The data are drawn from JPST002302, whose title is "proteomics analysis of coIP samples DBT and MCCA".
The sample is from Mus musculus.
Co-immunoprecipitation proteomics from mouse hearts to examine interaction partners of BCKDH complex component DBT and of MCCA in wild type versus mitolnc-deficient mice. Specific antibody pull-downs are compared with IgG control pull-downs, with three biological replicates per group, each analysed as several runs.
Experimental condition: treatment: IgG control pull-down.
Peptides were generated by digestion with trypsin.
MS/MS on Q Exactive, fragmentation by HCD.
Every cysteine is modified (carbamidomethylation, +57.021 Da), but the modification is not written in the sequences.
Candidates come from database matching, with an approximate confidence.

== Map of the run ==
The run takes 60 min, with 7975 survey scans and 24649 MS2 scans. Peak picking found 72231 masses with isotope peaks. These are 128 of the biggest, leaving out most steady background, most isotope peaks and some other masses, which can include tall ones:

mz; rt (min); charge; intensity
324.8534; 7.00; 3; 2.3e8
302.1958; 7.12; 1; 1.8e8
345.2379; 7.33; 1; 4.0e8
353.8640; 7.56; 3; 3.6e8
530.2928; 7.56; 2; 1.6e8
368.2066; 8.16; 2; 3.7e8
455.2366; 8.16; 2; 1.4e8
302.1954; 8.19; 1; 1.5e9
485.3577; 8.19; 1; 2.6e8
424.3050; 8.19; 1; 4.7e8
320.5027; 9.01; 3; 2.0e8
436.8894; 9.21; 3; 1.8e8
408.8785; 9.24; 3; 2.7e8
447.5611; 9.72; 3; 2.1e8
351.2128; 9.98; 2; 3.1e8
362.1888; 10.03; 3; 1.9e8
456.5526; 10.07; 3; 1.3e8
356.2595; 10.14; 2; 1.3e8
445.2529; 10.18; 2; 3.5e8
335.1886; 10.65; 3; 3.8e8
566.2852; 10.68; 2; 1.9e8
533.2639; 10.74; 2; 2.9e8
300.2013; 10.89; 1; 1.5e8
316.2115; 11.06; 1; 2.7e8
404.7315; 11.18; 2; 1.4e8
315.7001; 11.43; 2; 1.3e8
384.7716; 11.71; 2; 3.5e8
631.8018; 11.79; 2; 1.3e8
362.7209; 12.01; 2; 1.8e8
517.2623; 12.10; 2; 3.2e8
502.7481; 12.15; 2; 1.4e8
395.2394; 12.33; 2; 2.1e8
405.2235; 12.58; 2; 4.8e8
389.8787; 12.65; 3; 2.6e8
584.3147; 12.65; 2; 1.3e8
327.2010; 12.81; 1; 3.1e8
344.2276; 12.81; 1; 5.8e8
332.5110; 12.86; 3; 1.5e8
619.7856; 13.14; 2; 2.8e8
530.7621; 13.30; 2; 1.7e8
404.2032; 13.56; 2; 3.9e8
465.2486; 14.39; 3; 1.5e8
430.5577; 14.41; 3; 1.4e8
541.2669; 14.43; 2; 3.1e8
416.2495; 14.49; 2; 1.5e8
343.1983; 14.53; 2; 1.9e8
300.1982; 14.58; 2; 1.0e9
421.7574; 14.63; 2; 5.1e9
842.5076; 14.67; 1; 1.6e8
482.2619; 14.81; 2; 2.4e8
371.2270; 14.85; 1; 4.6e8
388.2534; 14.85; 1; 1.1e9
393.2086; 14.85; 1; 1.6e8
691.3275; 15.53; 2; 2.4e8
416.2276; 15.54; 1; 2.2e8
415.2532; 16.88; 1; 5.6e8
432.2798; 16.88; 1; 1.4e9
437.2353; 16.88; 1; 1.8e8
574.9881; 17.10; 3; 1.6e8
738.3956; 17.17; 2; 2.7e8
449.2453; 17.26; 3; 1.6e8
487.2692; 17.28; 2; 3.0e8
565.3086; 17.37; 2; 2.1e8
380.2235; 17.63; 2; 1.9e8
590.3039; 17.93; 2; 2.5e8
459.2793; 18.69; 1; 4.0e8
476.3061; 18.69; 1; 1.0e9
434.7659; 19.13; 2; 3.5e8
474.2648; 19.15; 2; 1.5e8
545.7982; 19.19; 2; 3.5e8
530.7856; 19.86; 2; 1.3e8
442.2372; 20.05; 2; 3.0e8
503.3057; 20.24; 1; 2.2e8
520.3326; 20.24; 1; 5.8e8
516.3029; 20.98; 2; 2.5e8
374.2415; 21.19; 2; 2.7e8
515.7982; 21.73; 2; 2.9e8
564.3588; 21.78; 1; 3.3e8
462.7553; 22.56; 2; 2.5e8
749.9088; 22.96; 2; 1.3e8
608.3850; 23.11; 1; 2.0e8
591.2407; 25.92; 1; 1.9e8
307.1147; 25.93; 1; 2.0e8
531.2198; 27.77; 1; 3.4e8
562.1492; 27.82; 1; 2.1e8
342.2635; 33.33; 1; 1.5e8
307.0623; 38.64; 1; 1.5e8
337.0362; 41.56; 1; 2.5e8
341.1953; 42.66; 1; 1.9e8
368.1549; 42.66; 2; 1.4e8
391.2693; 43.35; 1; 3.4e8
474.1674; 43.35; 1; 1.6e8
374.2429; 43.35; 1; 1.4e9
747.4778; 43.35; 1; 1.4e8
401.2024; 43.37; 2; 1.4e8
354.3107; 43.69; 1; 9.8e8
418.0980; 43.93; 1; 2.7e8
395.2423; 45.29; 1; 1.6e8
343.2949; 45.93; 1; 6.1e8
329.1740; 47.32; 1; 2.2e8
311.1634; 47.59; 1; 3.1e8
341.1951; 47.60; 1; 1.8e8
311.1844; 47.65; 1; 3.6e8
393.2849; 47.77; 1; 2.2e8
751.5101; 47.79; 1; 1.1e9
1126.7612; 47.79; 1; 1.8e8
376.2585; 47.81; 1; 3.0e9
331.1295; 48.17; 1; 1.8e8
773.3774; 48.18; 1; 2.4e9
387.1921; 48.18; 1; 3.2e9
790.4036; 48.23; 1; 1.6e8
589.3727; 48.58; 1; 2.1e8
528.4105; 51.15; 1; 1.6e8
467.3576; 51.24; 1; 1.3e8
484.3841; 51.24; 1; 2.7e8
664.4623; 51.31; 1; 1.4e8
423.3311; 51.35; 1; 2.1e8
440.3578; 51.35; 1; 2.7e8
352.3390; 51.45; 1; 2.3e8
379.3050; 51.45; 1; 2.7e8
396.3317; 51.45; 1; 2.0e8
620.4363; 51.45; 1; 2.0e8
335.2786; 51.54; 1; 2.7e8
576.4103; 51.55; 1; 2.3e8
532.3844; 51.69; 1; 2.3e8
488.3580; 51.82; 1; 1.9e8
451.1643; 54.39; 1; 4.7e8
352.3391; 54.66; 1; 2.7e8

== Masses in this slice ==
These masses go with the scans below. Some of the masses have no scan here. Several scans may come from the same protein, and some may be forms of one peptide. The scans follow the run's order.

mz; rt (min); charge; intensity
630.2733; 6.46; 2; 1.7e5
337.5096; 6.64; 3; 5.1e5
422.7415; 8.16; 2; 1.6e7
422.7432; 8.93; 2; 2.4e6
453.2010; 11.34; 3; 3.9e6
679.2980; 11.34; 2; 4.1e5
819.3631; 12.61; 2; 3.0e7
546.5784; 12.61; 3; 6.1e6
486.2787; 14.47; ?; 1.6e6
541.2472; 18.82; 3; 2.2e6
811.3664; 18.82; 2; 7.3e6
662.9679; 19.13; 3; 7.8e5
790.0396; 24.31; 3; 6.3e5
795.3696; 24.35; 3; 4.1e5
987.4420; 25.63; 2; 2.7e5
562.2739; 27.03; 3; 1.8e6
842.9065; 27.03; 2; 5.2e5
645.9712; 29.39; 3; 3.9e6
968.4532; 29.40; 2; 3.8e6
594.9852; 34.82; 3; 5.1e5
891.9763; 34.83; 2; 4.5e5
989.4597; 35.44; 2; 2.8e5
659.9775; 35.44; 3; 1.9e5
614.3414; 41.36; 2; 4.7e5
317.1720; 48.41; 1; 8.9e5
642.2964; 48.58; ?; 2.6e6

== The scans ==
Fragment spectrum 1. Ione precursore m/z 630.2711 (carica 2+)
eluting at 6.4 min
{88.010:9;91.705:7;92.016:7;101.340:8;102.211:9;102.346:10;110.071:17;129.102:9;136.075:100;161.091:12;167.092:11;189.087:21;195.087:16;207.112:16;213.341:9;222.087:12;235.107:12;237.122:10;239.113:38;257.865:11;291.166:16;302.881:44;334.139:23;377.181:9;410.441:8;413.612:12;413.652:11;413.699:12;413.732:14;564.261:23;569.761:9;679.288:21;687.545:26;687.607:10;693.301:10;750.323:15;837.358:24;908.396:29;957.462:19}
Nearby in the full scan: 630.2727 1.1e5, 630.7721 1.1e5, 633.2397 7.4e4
Fragment matches: y3 +SGK = 291.166, y6 +TGD = 564.261, y7 +D = 679.288, y8 +A = 750.323, y9 +S = 837.358, y10 +A = 908.396, b2 +ST = 189.087, y1-H2O = 129.102, b3-H2O = 334.139, a2 = 161.091, int(YA-CO) = 207.112, int(YA) = 235.107, imm. Y = 136.075
Best candidate: STYASADTGDSGK
Conf.: very strong
Next best: nothing close
Protein: Myosin-6 (Myh6, Q02566)

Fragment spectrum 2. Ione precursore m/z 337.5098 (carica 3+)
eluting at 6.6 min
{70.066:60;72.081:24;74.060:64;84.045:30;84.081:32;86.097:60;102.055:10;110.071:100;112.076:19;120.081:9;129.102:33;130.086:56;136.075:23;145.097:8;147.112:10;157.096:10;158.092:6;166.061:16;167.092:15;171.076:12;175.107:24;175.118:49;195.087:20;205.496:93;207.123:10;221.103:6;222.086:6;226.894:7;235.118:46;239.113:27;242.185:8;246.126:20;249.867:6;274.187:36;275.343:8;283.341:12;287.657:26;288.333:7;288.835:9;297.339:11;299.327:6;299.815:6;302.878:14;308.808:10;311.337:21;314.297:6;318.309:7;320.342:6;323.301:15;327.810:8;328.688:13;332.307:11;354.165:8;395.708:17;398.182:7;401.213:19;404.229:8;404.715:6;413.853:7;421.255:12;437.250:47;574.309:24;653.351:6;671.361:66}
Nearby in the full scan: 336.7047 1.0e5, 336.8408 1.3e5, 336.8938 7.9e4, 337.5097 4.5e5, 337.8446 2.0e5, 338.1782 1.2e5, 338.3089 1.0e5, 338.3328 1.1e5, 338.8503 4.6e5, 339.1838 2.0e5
Fragment matches: y1 +R = 175.118, y2 +V = 274.187, y3 +F = 421.255, y4 +H(+15.99) = 574.309, y4^2+ = 287.657, y5 +P = 671.361, y6^2+ +H = 404.715, y1-NH3 = 158.092, y3-NH3 = 404.229, a1 = 74.060, a2 = 175.107, int(PH(+15.99)F) = 398.182, imm. P = 70.066, imm. V = 72.081, imm. H = 110.071, imm. F = 120.081
Best candidate: TTHPH(+15.99)FVR
Conf.: moderate
Next best: nothing close
Protein: Myosin-6 (Myh6, Q02566) (or a close relative), if the peptide is right

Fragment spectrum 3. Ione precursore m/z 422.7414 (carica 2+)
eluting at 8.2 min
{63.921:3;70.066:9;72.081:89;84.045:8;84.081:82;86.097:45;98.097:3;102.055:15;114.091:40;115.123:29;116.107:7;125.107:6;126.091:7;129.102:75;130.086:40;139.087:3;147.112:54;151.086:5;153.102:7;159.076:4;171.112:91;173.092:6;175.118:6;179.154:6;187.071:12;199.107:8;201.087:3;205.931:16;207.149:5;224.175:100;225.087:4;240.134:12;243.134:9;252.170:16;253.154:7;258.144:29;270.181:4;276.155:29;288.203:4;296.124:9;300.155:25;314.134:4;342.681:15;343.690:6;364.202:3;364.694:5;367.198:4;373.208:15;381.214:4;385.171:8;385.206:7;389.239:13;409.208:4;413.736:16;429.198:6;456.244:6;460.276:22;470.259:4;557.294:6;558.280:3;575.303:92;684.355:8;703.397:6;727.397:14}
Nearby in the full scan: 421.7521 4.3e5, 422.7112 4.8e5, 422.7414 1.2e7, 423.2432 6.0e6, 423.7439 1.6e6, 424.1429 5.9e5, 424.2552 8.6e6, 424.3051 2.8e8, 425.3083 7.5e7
Fragment matches: y1 +K = 147.112, y2 +E = 276.155, y3 +L = 389.239, y4 +A = 460.276, y5 +D = 575.303, y6 +K = 703.397, b2 +(+42.01)-VK = 270.181, b3 +D = 385.206, b4 +A = 456.244, y1-H2O = 129.102, y1-NH3 = 130.086, y2-H2O = 258.144, y5-H2O = 557.294, y5-NH3 = 558.280, y6-NH3^2+ = 343.690, b2-H2O = 252.170, b2-NH3 = 253.154, b3-H2O = 367.198, a1 = 114.091, prec-H2O^2+ = 413.736, int(DA-CO) = 159.076, int(DA) = 187.071, int(LE) = 243.134, int(DAL) = 300.155, int(DALE) = 429.198, imm. V = 72.081, imm. E-H2O = 84.045, imm. K-NH3 = 84.081, imm. L/I = 86.097, imm. E = 102.055
Best candidate: (+42.01)-VKDALEK
Conf.: strong
Next best: nothing close
Protein: Myosin-6 (Myh6, Q02566) (or a close relative)

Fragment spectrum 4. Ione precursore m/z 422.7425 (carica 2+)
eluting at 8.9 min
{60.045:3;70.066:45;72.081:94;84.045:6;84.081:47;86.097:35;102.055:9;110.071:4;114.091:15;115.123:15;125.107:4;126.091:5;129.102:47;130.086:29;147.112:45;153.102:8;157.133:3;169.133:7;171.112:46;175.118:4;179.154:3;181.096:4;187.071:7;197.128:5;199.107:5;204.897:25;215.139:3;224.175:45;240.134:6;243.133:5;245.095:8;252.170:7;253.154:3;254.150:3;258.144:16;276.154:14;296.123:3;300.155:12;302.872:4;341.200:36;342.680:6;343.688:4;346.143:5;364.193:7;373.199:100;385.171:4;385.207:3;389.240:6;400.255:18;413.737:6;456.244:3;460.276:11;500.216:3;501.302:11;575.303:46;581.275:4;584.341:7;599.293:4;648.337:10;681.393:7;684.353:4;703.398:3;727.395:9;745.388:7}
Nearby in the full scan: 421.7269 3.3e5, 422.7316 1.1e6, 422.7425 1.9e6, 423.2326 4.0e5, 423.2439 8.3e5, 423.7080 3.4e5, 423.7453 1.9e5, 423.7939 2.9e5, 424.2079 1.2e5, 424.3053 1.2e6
Same precursor as scan 3. Shared peaks include scan 3's b3, b4, y1, y2, y3, y4, y5 and y6.
Fragment matches: y1 +K = 147.112, y2 +E = 276.154, y3 +L = 389.240, y4 +A = 460.276, y5 +D = 575.303, y6 +K = 703.398, b3 +(+42.01)-VKD = 385.207, b4 +A = 456.244, y1-H2O = 129.102, y1-NH3 = 130.086, y2-H2O = 258.144, y6-NH3^2+ = 343.688, b2-H2O = 252.170, b2-NH3 = 253.154, a1 = 114.091, prec-H2O^2+ = 413.737, int(DAL) = 300.155, imm. V = 72.081, imm. E-H2O = 84.045, imm. K-NH3 = 84.081, imm. L/I = 86.097, imm. E = 102.055
Best candidate: (+42.01)-VKDALEK
Conf.: strong
Next best: nothing close
Protein: Myosin-6 (Myh6, Q02566) (or a close relative)

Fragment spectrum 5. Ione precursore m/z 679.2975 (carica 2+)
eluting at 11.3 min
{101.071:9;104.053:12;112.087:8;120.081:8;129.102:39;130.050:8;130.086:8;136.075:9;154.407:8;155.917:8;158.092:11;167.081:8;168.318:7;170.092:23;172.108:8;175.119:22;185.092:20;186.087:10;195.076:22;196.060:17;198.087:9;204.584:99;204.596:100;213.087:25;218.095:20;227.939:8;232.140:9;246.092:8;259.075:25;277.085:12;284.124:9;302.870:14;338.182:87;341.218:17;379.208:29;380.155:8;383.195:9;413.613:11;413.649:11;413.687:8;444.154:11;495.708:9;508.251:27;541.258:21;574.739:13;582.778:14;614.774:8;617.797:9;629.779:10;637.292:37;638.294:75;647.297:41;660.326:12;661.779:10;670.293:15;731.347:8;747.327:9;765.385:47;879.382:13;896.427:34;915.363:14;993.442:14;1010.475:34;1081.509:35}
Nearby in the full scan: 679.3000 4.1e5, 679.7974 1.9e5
Fragment matches: y1 +R = 175.119, y2 +G = 232.140, y3 +F = 379.208, y4 +E = 508.251, y5 +E = 637.292, y6 +K = 765.385, y6^2+ = 383.195, y7 +M = 896.427, y8 +N = 1010.475, y9 +A = 1081.509, y9^2+ = 541.258, y10^2+ +M(+15.99) = 614.774, b2 +EM(+15.99) = 277.085, y1-NH3 = 158.092, y8-NH3 = 993.442, y10-CH4SO^2+ = 582.778, b2-CH4SO = 213.087, b2-H2O = 259.075, b3-CH4SO = 284.124, b4-H2O = 444.154, prec-CH4SO^2+ = 647.297, prec-H2O^2+ = 670.293, imm. M = 104.053, imm. R-NH3 = 112.087, imm. F = 120.081
Best candidate: EM(+15.99)ANMKEEFGR
Conf.: very strong
Next best: nothing close
Protein: Myosin-6 (Myh6, Q02566)

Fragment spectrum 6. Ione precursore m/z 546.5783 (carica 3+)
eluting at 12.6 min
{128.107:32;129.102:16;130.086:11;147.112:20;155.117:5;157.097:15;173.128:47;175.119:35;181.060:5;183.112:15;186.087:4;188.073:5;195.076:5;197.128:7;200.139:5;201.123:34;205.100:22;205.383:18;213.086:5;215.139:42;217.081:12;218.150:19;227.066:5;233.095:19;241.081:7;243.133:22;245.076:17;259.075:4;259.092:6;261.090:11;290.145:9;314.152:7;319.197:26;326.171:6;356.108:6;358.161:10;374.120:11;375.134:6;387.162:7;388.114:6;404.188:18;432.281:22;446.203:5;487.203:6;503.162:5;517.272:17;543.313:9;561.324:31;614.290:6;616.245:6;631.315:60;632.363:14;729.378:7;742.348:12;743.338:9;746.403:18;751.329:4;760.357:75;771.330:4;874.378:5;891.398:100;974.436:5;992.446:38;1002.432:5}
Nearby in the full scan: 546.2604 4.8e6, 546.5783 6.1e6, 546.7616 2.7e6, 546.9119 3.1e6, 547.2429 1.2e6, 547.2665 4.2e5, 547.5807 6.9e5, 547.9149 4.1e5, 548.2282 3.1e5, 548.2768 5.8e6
Fragment matches: y1 +K = 147.112, y2 +A = 218.150, y3 +T = 319.197, y4 +L = 432.281, y5 +E = 561.324, y6 +A = 632.363, y7 +N = 746.403, b2 +LE = 243.133, b3 +D = 358.161, b4 +E = 487.203, b5 +E = 616.245, y1-H2O = 129.102, y1-NH3 = 130.086, y2-H2O = 200.139, y2-NH3 = 201.123, y5-H2O = 543.313, y7-NH3 = 729.378, a2 = 215.139, int(EDE-H2O) = 356.108, int(EDE) = 374.120, int(EDEE) = 503.162
Best candidate: LEDEEEM(+15.99)NAELTAK
Conf.: very strong
Next best: nothing close
Protein: Myosin-6 (Myh6, Q02566) (or a close relative)

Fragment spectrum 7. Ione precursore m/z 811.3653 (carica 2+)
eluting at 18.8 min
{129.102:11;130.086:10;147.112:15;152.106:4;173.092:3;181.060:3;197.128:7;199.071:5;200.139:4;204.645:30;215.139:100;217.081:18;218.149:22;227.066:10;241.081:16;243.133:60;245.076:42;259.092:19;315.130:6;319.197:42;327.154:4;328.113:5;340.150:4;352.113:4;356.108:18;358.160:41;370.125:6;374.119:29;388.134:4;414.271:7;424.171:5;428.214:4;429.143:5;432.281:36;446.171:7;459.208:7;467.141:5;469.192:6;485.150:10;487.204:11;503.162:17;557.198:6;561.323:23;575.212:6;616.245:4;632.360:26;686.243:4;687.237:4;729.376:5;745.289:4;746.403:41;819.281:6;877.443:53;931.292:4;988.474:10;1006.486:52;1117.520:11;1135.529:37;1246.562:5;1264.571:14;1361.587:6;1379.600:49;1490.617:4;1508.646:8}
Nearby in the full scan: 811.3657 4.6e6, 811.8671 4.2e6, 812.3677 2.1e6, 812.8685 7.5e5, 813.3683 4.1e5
Relative to scan 6, this peptide measures about 16.00 Da lighter. Recurring here: that scan's b5, y1, y2, y3, y4, y5, y6 and y7.
Fragment matches: y1 +K = 147.112, y2 +A = 218.149, y3 +T = 319.197, y4 +L = 432.281, y5 +E = 561.323, y6 +A = 632.360, y7 +N = 746.403, y8 +M = 877.443, y9 +E = 1006.486, y10 +E = 1135.529, y11 +E = 1264.571, y12 +D = 1379.600, y13 +E = 1508.646, b2 +LE = 243.133, b3 +D = 358.160, b4 +E = 487.204, b5 +E = 616.245, b6 +E = 745.289, y1-H2O = 129.102, y1-NH3 = 130.086, y2-H2O = 200.139, y4-H2O = 414.271, y7-NH3 = 729.376, y9-H2O = 988.474, y10-H2O = 1117.520, y11-H2O = 1246.562, y12-H2O = 1361.587, y13-H2O = 1490.617, b3-H2O = 340.150, b4-H2O = 469.192, a2 = 215.139, a4 = 459.208, int(TA) = 173.092, int(ED-CO) = 217.081, int(ED-H2O) = 227.066, int(EE-H2O) = 241.081, int(ED) = 245.076, int(EE) = 259.092, int(NAE) = 315.130, int(EDE-H2O) = 356.108, int(EEE-H2O) = 370.125, int(EDE) = 374.119, int(EEE) = 388.134, int(NAEL) = 428.214, int(EMNA) = 446.171, int(EDEE) = 503.162
Best candidate: LEDEEEMNAELTAK
Conf.: very strong
Next best: nothing close
Protein: Myosin-6 (Myh6, Q02566) (or a close relative)

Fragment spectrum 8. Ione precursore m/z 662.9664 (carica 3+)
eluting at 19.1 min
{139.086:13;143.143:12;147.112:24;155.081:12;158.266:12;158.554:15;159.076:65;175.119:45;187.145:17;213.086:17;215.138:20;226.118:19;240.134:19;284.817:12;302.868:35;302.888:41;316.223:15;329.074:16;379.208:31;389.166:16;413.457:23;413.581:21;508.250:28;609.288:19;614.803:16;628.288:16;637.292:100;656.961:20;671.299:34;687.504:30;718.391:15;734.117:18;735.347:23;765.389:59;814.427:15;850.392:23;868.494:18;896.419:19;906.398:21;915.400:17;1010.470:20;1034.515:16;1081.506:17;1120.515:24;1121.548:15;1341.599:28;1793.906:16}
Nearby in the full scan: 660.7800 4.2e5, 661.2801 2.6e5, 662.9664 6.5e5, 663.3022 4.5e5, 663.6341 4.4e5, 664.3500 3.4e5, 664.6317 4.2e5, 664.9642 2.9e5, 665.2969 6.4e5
Compared with scan 5, the neutral mass is about 629.30 Da heavier. Shared peaks include that scan's y1, y3, y4, y5, y6, y8 and y9.
Fragment matches: y1 +R = 175.119, y3 +FG = 379.208, y4 +E = 508.250, y5 +E = 637.292, y6 +K = 765.389, y8 +NM = 1010.470, y9 +A = 1081.506, y11 +EM = 1341.599, y11^2+ = 671.299, y12^2+ +K = 735.347, y14^2+ +TE = 850.392, b2 +SA = 159.076, b4 +ET = 389.166, b6-H2O = 628.288, prec-H2O^3+ = 656.961
Best candidate: SAETEKEMANMKEEFGR
Conf.: very strong
Next best: nothing close
Protein: Myosin-6 (Myh6, Q02566)

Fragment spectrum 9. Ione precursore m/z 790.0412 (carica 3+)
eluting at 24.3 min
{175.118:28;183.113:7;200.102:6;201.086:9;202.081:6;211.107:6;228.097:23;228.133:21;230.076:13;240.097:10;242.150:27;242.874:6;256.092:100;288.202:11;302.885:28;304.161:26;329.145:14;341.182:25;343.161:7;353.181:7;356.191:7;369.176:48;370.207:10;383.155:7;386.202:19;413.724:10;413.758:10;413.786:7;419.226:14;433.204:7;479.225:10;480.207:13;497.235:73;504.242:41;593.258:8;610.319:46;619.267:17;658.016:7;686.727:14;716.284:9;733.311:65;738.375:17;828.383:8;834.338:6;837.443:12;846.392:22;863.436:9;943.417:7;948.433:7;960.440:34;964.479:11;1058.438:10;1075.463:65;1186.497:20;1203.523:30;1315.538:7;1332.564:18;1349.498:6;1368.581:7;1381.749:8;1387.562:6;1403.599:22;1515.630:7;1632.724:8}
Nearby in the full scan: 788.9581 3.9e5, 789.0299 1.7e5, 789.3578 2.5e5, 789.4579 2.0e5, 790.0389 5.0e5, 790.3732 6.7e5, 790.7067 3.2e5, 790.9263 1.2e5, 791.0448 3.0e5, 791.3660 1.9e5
Fragment matches: y1 +R = 175.118, y2 +E = 304.161, y3 +E = 433.204, y4 +A = 504.242, y5 +D = 619.267, y6 +N = 733.311, y7 +L = 846.392, y8 +N = 960.440, y9 +D = 1075.463, y10 +Q = 1203.523, y11 +E = 1332.564, y12 +A = 1403.599, b2 +(+26.02)-ND = 256.092, b3 +L = 369.176, b4 +Q = 497.235, b5 +L = 610.319, b6 +Q = 738.375, b7 +V = 837.443, y6-NH3 = 716.284, y7-H2O = 828.383, y8-NH3 = 943.417, y9-NH3 = 1058.438, y10-NH3 = 1186.497, y10-H2O^2+ = 593.258, y11-NH3 = 1315.538, b4-H2O = 479.225, b4-NH3 = 480.207, a2 = 228.097, a3 = 341.182, int(QA) = 200.102, int(AE) = 201.086, int(DN-CO) = 202.081, int(QV) = 228.133, int(DN) = 230.076, int(LQ) = 242.150, int(QAE) = 329.145, int(DNL) = 343.161, int(QVQ) = 356.191, int(QLQ) = 370.207
Best candidate: (+26.02)-NDLQLQVQAEQDNLNDAEER
Conf.: strong
Next best: nothing close
Protein: Myosin-6 (Myh6, Q02566)

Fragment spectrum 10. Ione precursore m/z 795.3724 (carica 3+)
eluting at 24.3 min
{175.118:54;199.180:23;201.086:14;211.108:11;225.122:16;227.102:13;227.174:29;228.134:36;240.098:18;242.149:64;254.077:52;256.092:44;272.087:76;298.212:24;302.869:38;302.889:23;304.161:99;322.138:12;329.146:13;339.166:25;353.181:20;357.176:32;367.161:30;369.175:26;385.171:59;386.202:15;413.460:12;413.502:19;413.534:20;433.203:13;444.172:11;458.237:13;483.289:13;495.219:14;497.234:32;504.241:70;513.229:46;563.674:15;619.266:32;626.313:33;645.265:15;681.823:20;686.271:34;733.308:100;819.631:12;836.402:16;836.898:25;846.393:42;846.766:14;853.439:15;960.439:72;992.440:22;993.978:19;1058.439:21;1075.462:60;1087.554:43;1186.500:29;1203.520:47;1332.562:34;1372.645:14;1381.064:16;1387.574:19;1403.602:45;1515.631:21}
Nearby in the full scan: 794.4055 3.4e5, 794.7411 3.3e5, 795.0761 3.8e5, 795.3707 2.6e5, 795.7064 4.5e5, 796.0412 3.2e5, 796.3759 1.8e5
Compared with scan 9, the neutral mass is about 15.99 Da heavier. Shared peaks include scan 9's y5, y6, y7, y8, y9, y10, y11 and y12. Moved by the same mass: that scan's b2 to 272.087, b3 to 385.171, b4 to 513.229, b5 to 626.313, b7 to 853.439.
Fragment matches: y1 +R = 175.118, y2 +E = 304.161, y3 +E = 433.203, y4 +A = 504.241, y5 +D = 619.266, y6 +N = 733.308, y6^2+ = 367.161, y7 +L = 846.393, y8 +N = 960.439, y9 +D = 1075.462, y10 +Q = 1203.520, y11 +E = 1332.562, y12 +A = 1403.602, b2 +(+42.01)-ND = 272.087, b3 +L = 385.171, b4 +Q = 513.229, b5 +L = 626.313, b7 +QV = 853.439, y9-NH3 = 1058.439, y10-NH3 = 1186.500, b2-H2O = 254.077, b4-H2O = 495.219, a3 = 357.176, int(AE) = 201.086, int(QV) = 228.134, int(LQ) = 242.149, int(QAE) = 329.146, int(AEQD) = 444.172, int(LQLQ) = 483.289
Best candidate: (+42.01)-NDLQLQVQAEQDNLNDAEER
Conf.: moderate
Next best: nothing close
Protein: Myosin-6 (Myh6, Q02566), if the peptide is right

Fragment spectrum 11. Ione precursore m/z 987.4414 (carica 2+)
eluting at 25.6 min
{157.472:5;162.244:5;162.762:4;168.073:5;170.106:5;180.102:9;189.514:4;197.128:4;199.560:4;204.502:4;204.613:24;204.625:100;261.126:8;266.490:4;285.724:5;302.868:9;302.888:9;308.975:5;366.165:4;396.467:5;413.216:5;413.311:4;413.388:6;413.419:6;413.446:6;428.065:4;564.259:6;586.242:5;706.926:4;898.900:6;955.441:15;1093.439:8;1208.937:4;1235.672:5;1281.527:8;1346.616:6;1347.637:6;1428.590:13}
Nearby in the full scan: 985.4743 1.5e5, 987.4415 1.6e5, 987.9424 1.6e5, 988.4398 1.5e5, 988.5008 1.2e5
Fragment matches: y6 = 564.259, y11 = 1093.439, y13 +ST = 1281.527, y14 +F = 1428.590, b2 +LM(+15.99) = 261.126, b2-CH4SO = 197.128, b13-CH4SO = 1346.616, prec-CH4SO^2+ = 955.441
Best candidate: LM(+15.99)ATLFSTYASADTGDSGK, carrying a sodium ion in place of a proton (+21.982 Da) at an undetermined site
Conf.: weak
Next best: nothing close
Protein: Myosin-6 (Myh6, Q02566), if the peptide is right

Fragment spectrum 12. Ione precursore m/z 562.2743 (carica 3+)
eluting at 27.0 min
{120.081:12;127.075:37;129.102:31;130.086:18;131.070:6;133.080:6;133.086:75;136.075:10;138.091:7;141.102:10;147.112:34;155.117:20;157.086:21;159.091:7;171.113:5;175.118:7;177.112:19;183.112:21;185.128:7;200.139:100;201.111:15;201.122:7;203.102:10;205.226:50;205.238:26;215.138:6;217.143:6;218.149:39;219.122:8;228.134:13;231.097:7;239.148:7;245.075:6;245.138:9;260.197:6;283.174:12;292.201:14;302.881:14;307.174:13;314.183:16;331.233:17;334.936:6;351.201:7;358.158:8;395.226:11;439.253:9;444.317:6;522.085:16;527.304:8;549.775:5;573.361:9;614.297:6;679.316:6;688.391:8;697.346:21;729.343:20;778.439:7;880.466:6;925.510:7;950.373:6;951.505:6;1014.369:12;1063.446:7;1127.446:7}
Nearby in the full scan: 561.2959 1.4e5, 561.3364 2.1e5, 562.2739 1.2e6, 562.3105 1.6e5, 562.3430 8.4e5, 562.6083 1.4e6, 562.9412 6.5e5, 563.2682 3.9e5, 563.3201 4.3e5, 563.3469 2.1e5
Fragment matches: y1 +K = 147.112, y2 +A = 218.149, y3 +I = 331.233, y4 +I = 444.317, y5 +E = 573.361, y8 +GLD(+21.98) = 880.466, y9 +A = 951.505, y10^2+ +M(+15.99) = 549.775, y11^2+ +E = 614.297, y13^2+ +TE = 729.343, b2 +NL = 228.134, y1-H2O = 129.102, y1-NH3 = 130.086, y2-NH3 = 201.122, y13-CH4SO^2+ = 697.346, a2 = 200.139
Best candidate: NLTEEM(+15.99)AGLDEIIAK with a sodium ion in place of a proton (+21.982 Da); the site is not settled
Conf.: strong
Next best: nothing close
Protein: Myosin-6 (Myh6, Q02566)

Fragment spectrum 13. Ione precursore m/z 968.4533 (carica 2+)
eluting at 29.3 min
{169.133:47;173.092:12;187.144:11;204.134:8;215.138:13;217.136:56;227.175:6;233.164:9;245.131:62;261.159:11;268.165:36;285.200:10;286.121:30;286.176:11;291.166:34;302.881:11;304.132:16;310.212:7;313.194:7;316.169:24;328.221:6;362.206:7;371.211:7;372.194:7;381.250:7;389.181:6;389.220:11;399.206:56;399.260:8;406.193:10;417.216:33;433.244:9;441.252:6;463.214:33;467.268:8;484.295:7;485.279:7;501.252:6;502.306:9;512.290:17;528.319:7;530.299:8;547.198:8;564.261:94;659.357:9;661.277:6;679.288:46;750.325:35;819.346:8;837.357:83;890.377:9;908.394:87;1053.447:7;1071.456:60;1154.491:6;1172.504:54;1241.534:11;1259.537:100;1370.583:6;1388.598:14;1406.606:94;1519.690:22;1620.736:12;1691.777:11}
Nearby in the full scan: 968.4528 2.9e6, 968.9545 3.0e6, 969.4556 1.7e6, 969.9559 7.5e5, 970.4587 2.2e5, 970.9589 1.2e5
Against scan 1, the neutral mass is about 676.36 Da heavier. Recurring here: that scan's y3, y6, y7, y8, y9 and y10.
Fragment matches: y2 +GK = 204.134, y3 +S = 291.166, y4 +D = 406.193, y5 +G = 463.214, y6 +T = 564.261, y7 +D = 679.288, y8 +A = 750.325, y9 +S = 837.357, y10 +A = 908.394, y11 +Y = 1071.456, y12 +T = 1172.504, y13 +S = 1259.537, y14 +F = 1406.606, y15 +L = 1519.690, y16 +T = 1620.736, y17 +A = 1691.777, b2 +LM = 245.131, b3 +A = 316.169, b4 +T = 417.216, b5 +L = 530.299, y7-H2O = 661.277, y9-H2O = 819.346, y10-H2O = 890.377, y11-H2O = 1053.447, y12-H2O = 1154.491, y13-H2O = 1241.534, y14-H2O = 1388.598, b4-H2O = 399.206, b5-H2O = 512.290, b6-H2O = 659.357, a2 = 217.136, a4 = 389.220, a5 = 502.306, int(AT) = 173.092, int(TL-CO) = 187.144, int(TL) = 215.138, int(LF-CO) = 233.164, int(LF) = 261.159, int(ATL-H2O) = 268.165, int(MAT-H2O) = 286.121, int(ATL) = 286.176, int(MAT) = 304.132, int(TLF) = 362.206, int(ATLF) = 433.244
Best candidate: LMATLFSTYASADTGDSGK
Conf.: very strong
Next best: nothing close
Protein: Myosin-6 (Myh6, Q02566)

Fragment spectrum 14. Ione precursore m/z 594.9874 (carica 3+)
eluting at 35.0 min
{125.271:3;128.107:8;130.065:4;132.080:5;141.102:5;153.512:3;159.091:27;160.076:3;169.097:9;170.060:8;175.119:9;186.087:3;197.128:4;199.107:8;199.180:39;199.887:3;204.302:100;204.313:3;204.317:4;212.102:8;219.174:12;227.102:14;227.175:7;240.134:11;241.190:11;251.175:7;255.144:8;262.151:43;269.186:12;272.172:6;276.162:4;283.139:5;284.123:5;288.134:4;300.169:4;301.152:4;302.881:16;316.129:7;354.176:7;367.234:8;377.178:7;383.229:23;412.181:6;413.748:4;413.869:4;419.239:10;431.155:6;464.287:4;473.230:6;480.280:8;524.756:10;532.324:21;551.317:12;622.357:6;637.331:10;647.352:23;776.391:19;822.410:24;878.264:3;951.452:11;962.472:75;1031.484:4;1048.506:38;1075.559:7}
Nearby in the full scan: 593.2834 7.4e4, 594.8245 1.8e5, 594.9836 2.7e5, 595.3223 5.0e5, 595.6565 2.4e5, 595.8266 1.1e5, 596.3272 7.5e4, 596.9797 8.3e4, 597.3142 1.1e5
Fragment matches: y1 +R = 175.119, y2 +S = 262.151, y3 +D = 377.178, y5 +FI = 637.331, y7 +GQ = 822.410, y8 +E = 951.452, y9 +P = 1048.506, y9^2+ = 524.756, b2 +(+42.01)-IL = 269.186, b3 +N = 383.229, b4 +P = 480.280, b5 +A = 551.317, b6 +A = 622.357, y4-NH3 = 473.230, y9-NH3 = 1031.484, b2-H2O = 251.175, a1 = 128.107, a2 = 241.190, int(PAA) = 240.134, int(NPA) = 283.139, int(PEG) = 284.123, int(NPAA) = 354.176, int(PEGQ) = 412.181
Best candidate: (+42.01)-ILNPAAIPEGQFIDSR
Conf.: strong
Next best: nothing close
Protein: Myosin-6 (Myh6, Q02566) (or a close relative)

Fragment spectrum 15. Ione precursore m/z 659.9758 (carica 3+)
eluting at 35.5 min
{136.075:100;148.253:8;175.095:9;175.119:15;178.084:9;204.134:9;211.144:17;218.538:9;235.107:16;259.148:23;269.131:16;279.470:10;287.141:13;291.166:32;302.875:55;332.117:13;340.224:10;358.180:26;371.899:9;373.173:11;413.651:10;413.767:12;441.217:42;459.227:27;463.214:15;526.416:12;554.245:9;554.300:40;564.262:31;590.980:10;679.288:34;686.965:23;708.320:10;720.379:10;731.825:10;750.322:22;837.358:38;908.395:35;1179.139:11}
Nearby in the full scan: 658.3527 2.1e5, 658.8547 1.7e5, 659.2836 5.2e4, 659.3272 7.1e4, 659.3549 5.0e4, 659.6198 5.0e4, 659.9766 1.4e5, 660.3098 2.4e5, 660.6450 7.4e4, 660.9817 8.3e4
Compared with scan 13, this peptide measures about 42.01 Da heavier. Shared peaks include that scan's y2, y3, y5, y6, y7, y8, y9 and y10. Moved by the same mass: that scan's b2 to 287.141, b3 to 358.180, b4 to 459.227.
Fragment matches: y2 +GK = 204.134, y3 +S = 291.166, y5 +GD = 463.214, y6 +T = 564.262, y7 +D = 679.288, y8 +A = 750.322, y9 +S = 837.358, y10 +A = 908.395, b2 +(+26.02)-LM(+15.99) = 287.141, b3 +A = 358.180, b4 +T = 459.227, b2-H2O = 269.131, b4-H2O = 441.217, b5-H2O = 554.300, a2 = 259.148, int(FS) = 235.107, imm. Y = 136.075
Best candidate: (+26.02)-LM(+15.99)ATLFSTYASADTGDSGK
Conf.: strong
Next best: nothing close
Protein: Myosin-6 (Myh6, Q02566)

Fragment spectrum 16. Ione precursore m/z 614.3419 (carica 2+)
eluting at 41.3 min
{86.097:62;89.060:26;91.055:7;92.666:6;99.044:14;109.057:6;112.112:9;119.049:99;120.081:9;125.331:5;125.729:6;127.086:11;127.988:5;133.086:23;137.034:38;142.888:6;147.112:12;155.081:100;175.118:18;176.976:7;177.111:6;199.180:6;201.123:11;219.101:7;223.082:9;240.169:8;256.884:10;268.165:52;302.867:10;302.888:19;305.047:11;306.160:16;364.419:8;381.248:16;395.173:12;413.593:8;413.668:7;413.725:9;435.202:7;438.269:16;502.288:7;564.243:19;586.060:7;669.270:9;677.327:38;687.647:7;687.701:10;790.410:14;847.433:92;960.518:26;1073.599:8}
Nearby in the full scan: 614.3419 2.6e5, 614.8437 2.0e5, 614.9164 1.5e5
Fragment matches: y1 +R = 175.118, y2 +M = 306.160, y3 +E = 435.202, y4 +E = 564.243, y5 +L = 677.327, y6 +L = 790.410, y7 +G = 847.433, y8 +L = 960.518, y9 +L = 1073.599, b2 +(+26.02)-AG = 155.081, b3 +L = 268.165, b4 +L = 381.248, b5 +G = 438.269, a2 = 127.086, a3 = 240.169, imm. L/I = 86.097
Best candidate: (+26.02)-AGLLGLLEEMR
Conf.: strong
Next best: nothing close
Protein: Myosin-6 (Myh6, Q02566) (or a close relative)

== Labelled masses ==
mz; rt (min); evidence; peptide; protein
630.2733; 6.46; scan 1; STYASADTGDSGK; Myh6
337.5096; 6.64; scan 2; TTHPH(+15.99)FVR (uncertain); Myh6 (or a close relative), if the peptide is right
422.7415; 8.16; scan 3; (+42.01)-VKDALEK; Myh6 (or a close relative)
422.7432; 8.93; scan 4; (+42.01)-VKDALEK; Myh6 (or a close relative)
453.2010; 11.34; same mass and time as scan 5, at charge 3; EM(+15.99)ANMKEEFGR; Myh6
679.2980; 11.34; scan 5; EM(+15.99)ANMKEEFGR; Myh6
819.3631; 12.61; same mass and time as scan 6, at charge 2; LEDEEEM(+15.99)NAELTAK; Myh6 (or a close relative)
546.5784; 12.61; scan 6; LEDEEEM(+15.99)NAELTAK; Myh6 (or a close relative)
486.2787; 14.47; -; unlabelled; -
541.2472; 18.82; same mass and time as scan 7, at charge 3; LEDEEEMNAELTAK; Myh6 (or a close relative)
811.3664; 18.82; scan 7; LEDEEEMNAELTAK; Myh6 (or a close relative)
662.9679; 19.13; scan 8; SAETEKEMANMKEEFGR; Myh6
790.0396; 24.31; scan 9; (+26.02)-NDLQLQVQAEQDNLNDAEER; Myh6
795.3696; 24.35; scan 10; (+42.01)-NDLQLQVQAEQDNLNDAEER (uncertain); Myh6, if the peptide is right
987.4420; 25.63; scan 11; LM(+15.99)ATLFSTYASADTGDSGK with a sodium ion in place of a proton (+21.982 Da); the site is not settled (only a guess); Myh6, if the peptide is right
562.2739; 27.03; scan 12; NLTEEM(+15.99)AGLDEIIAK with a sodium ion in place of a proton (+21.982 Da) (unlocalised); Myh6
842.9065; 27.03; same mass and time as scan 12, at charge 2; NLTEEM(+15.99)AGLDEIIAK + a sodium ion in place of a proton (+21.982 Da) (site open); Myh6
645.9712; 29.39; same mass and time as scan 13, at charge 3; LMATLFSTYASADTGDSGK; Myh6
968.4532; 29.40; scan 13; LMATLFSTYASADTGDSGK; Myh6
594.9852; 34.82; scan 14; (+42.01)-ILNPAAIPEGQFIDSR; Myh6 (or a close relative)
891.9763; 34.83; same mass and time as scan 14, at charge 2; (+42.01)-ILNPAAIPEGQFIDSR; Myh6 (or a close relative)
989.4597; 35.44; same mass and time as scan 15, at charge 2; (+26.02)-LM(+15.99)ATLFSTYASADTGDSGK; Myh6
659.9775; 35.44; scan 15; (+26.02)-LM(+15.99)ATLFSTYASADTGDSGK; Myh6
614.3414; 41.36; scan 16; (+26.02)-AGLLGLLEEMR; Myh6 (or a close relative)
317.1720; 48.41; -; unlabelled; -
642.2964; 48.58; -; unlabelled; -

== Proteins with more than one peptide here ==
- Scans 1, 3, 4, 5, 6, 7, 8, 9, 12, 13, 14, 15 and 16: 10 peptides of Myosin-6 (Myh6, Q02566). These scans cover residues 617-635, 726-741, 769-779, 844-867, 887-906, 928-941 and 979-993 of its 1938 residues. 4 of the peptides could also come from a close relative. Scans 2, 10 and 11 may belong here too.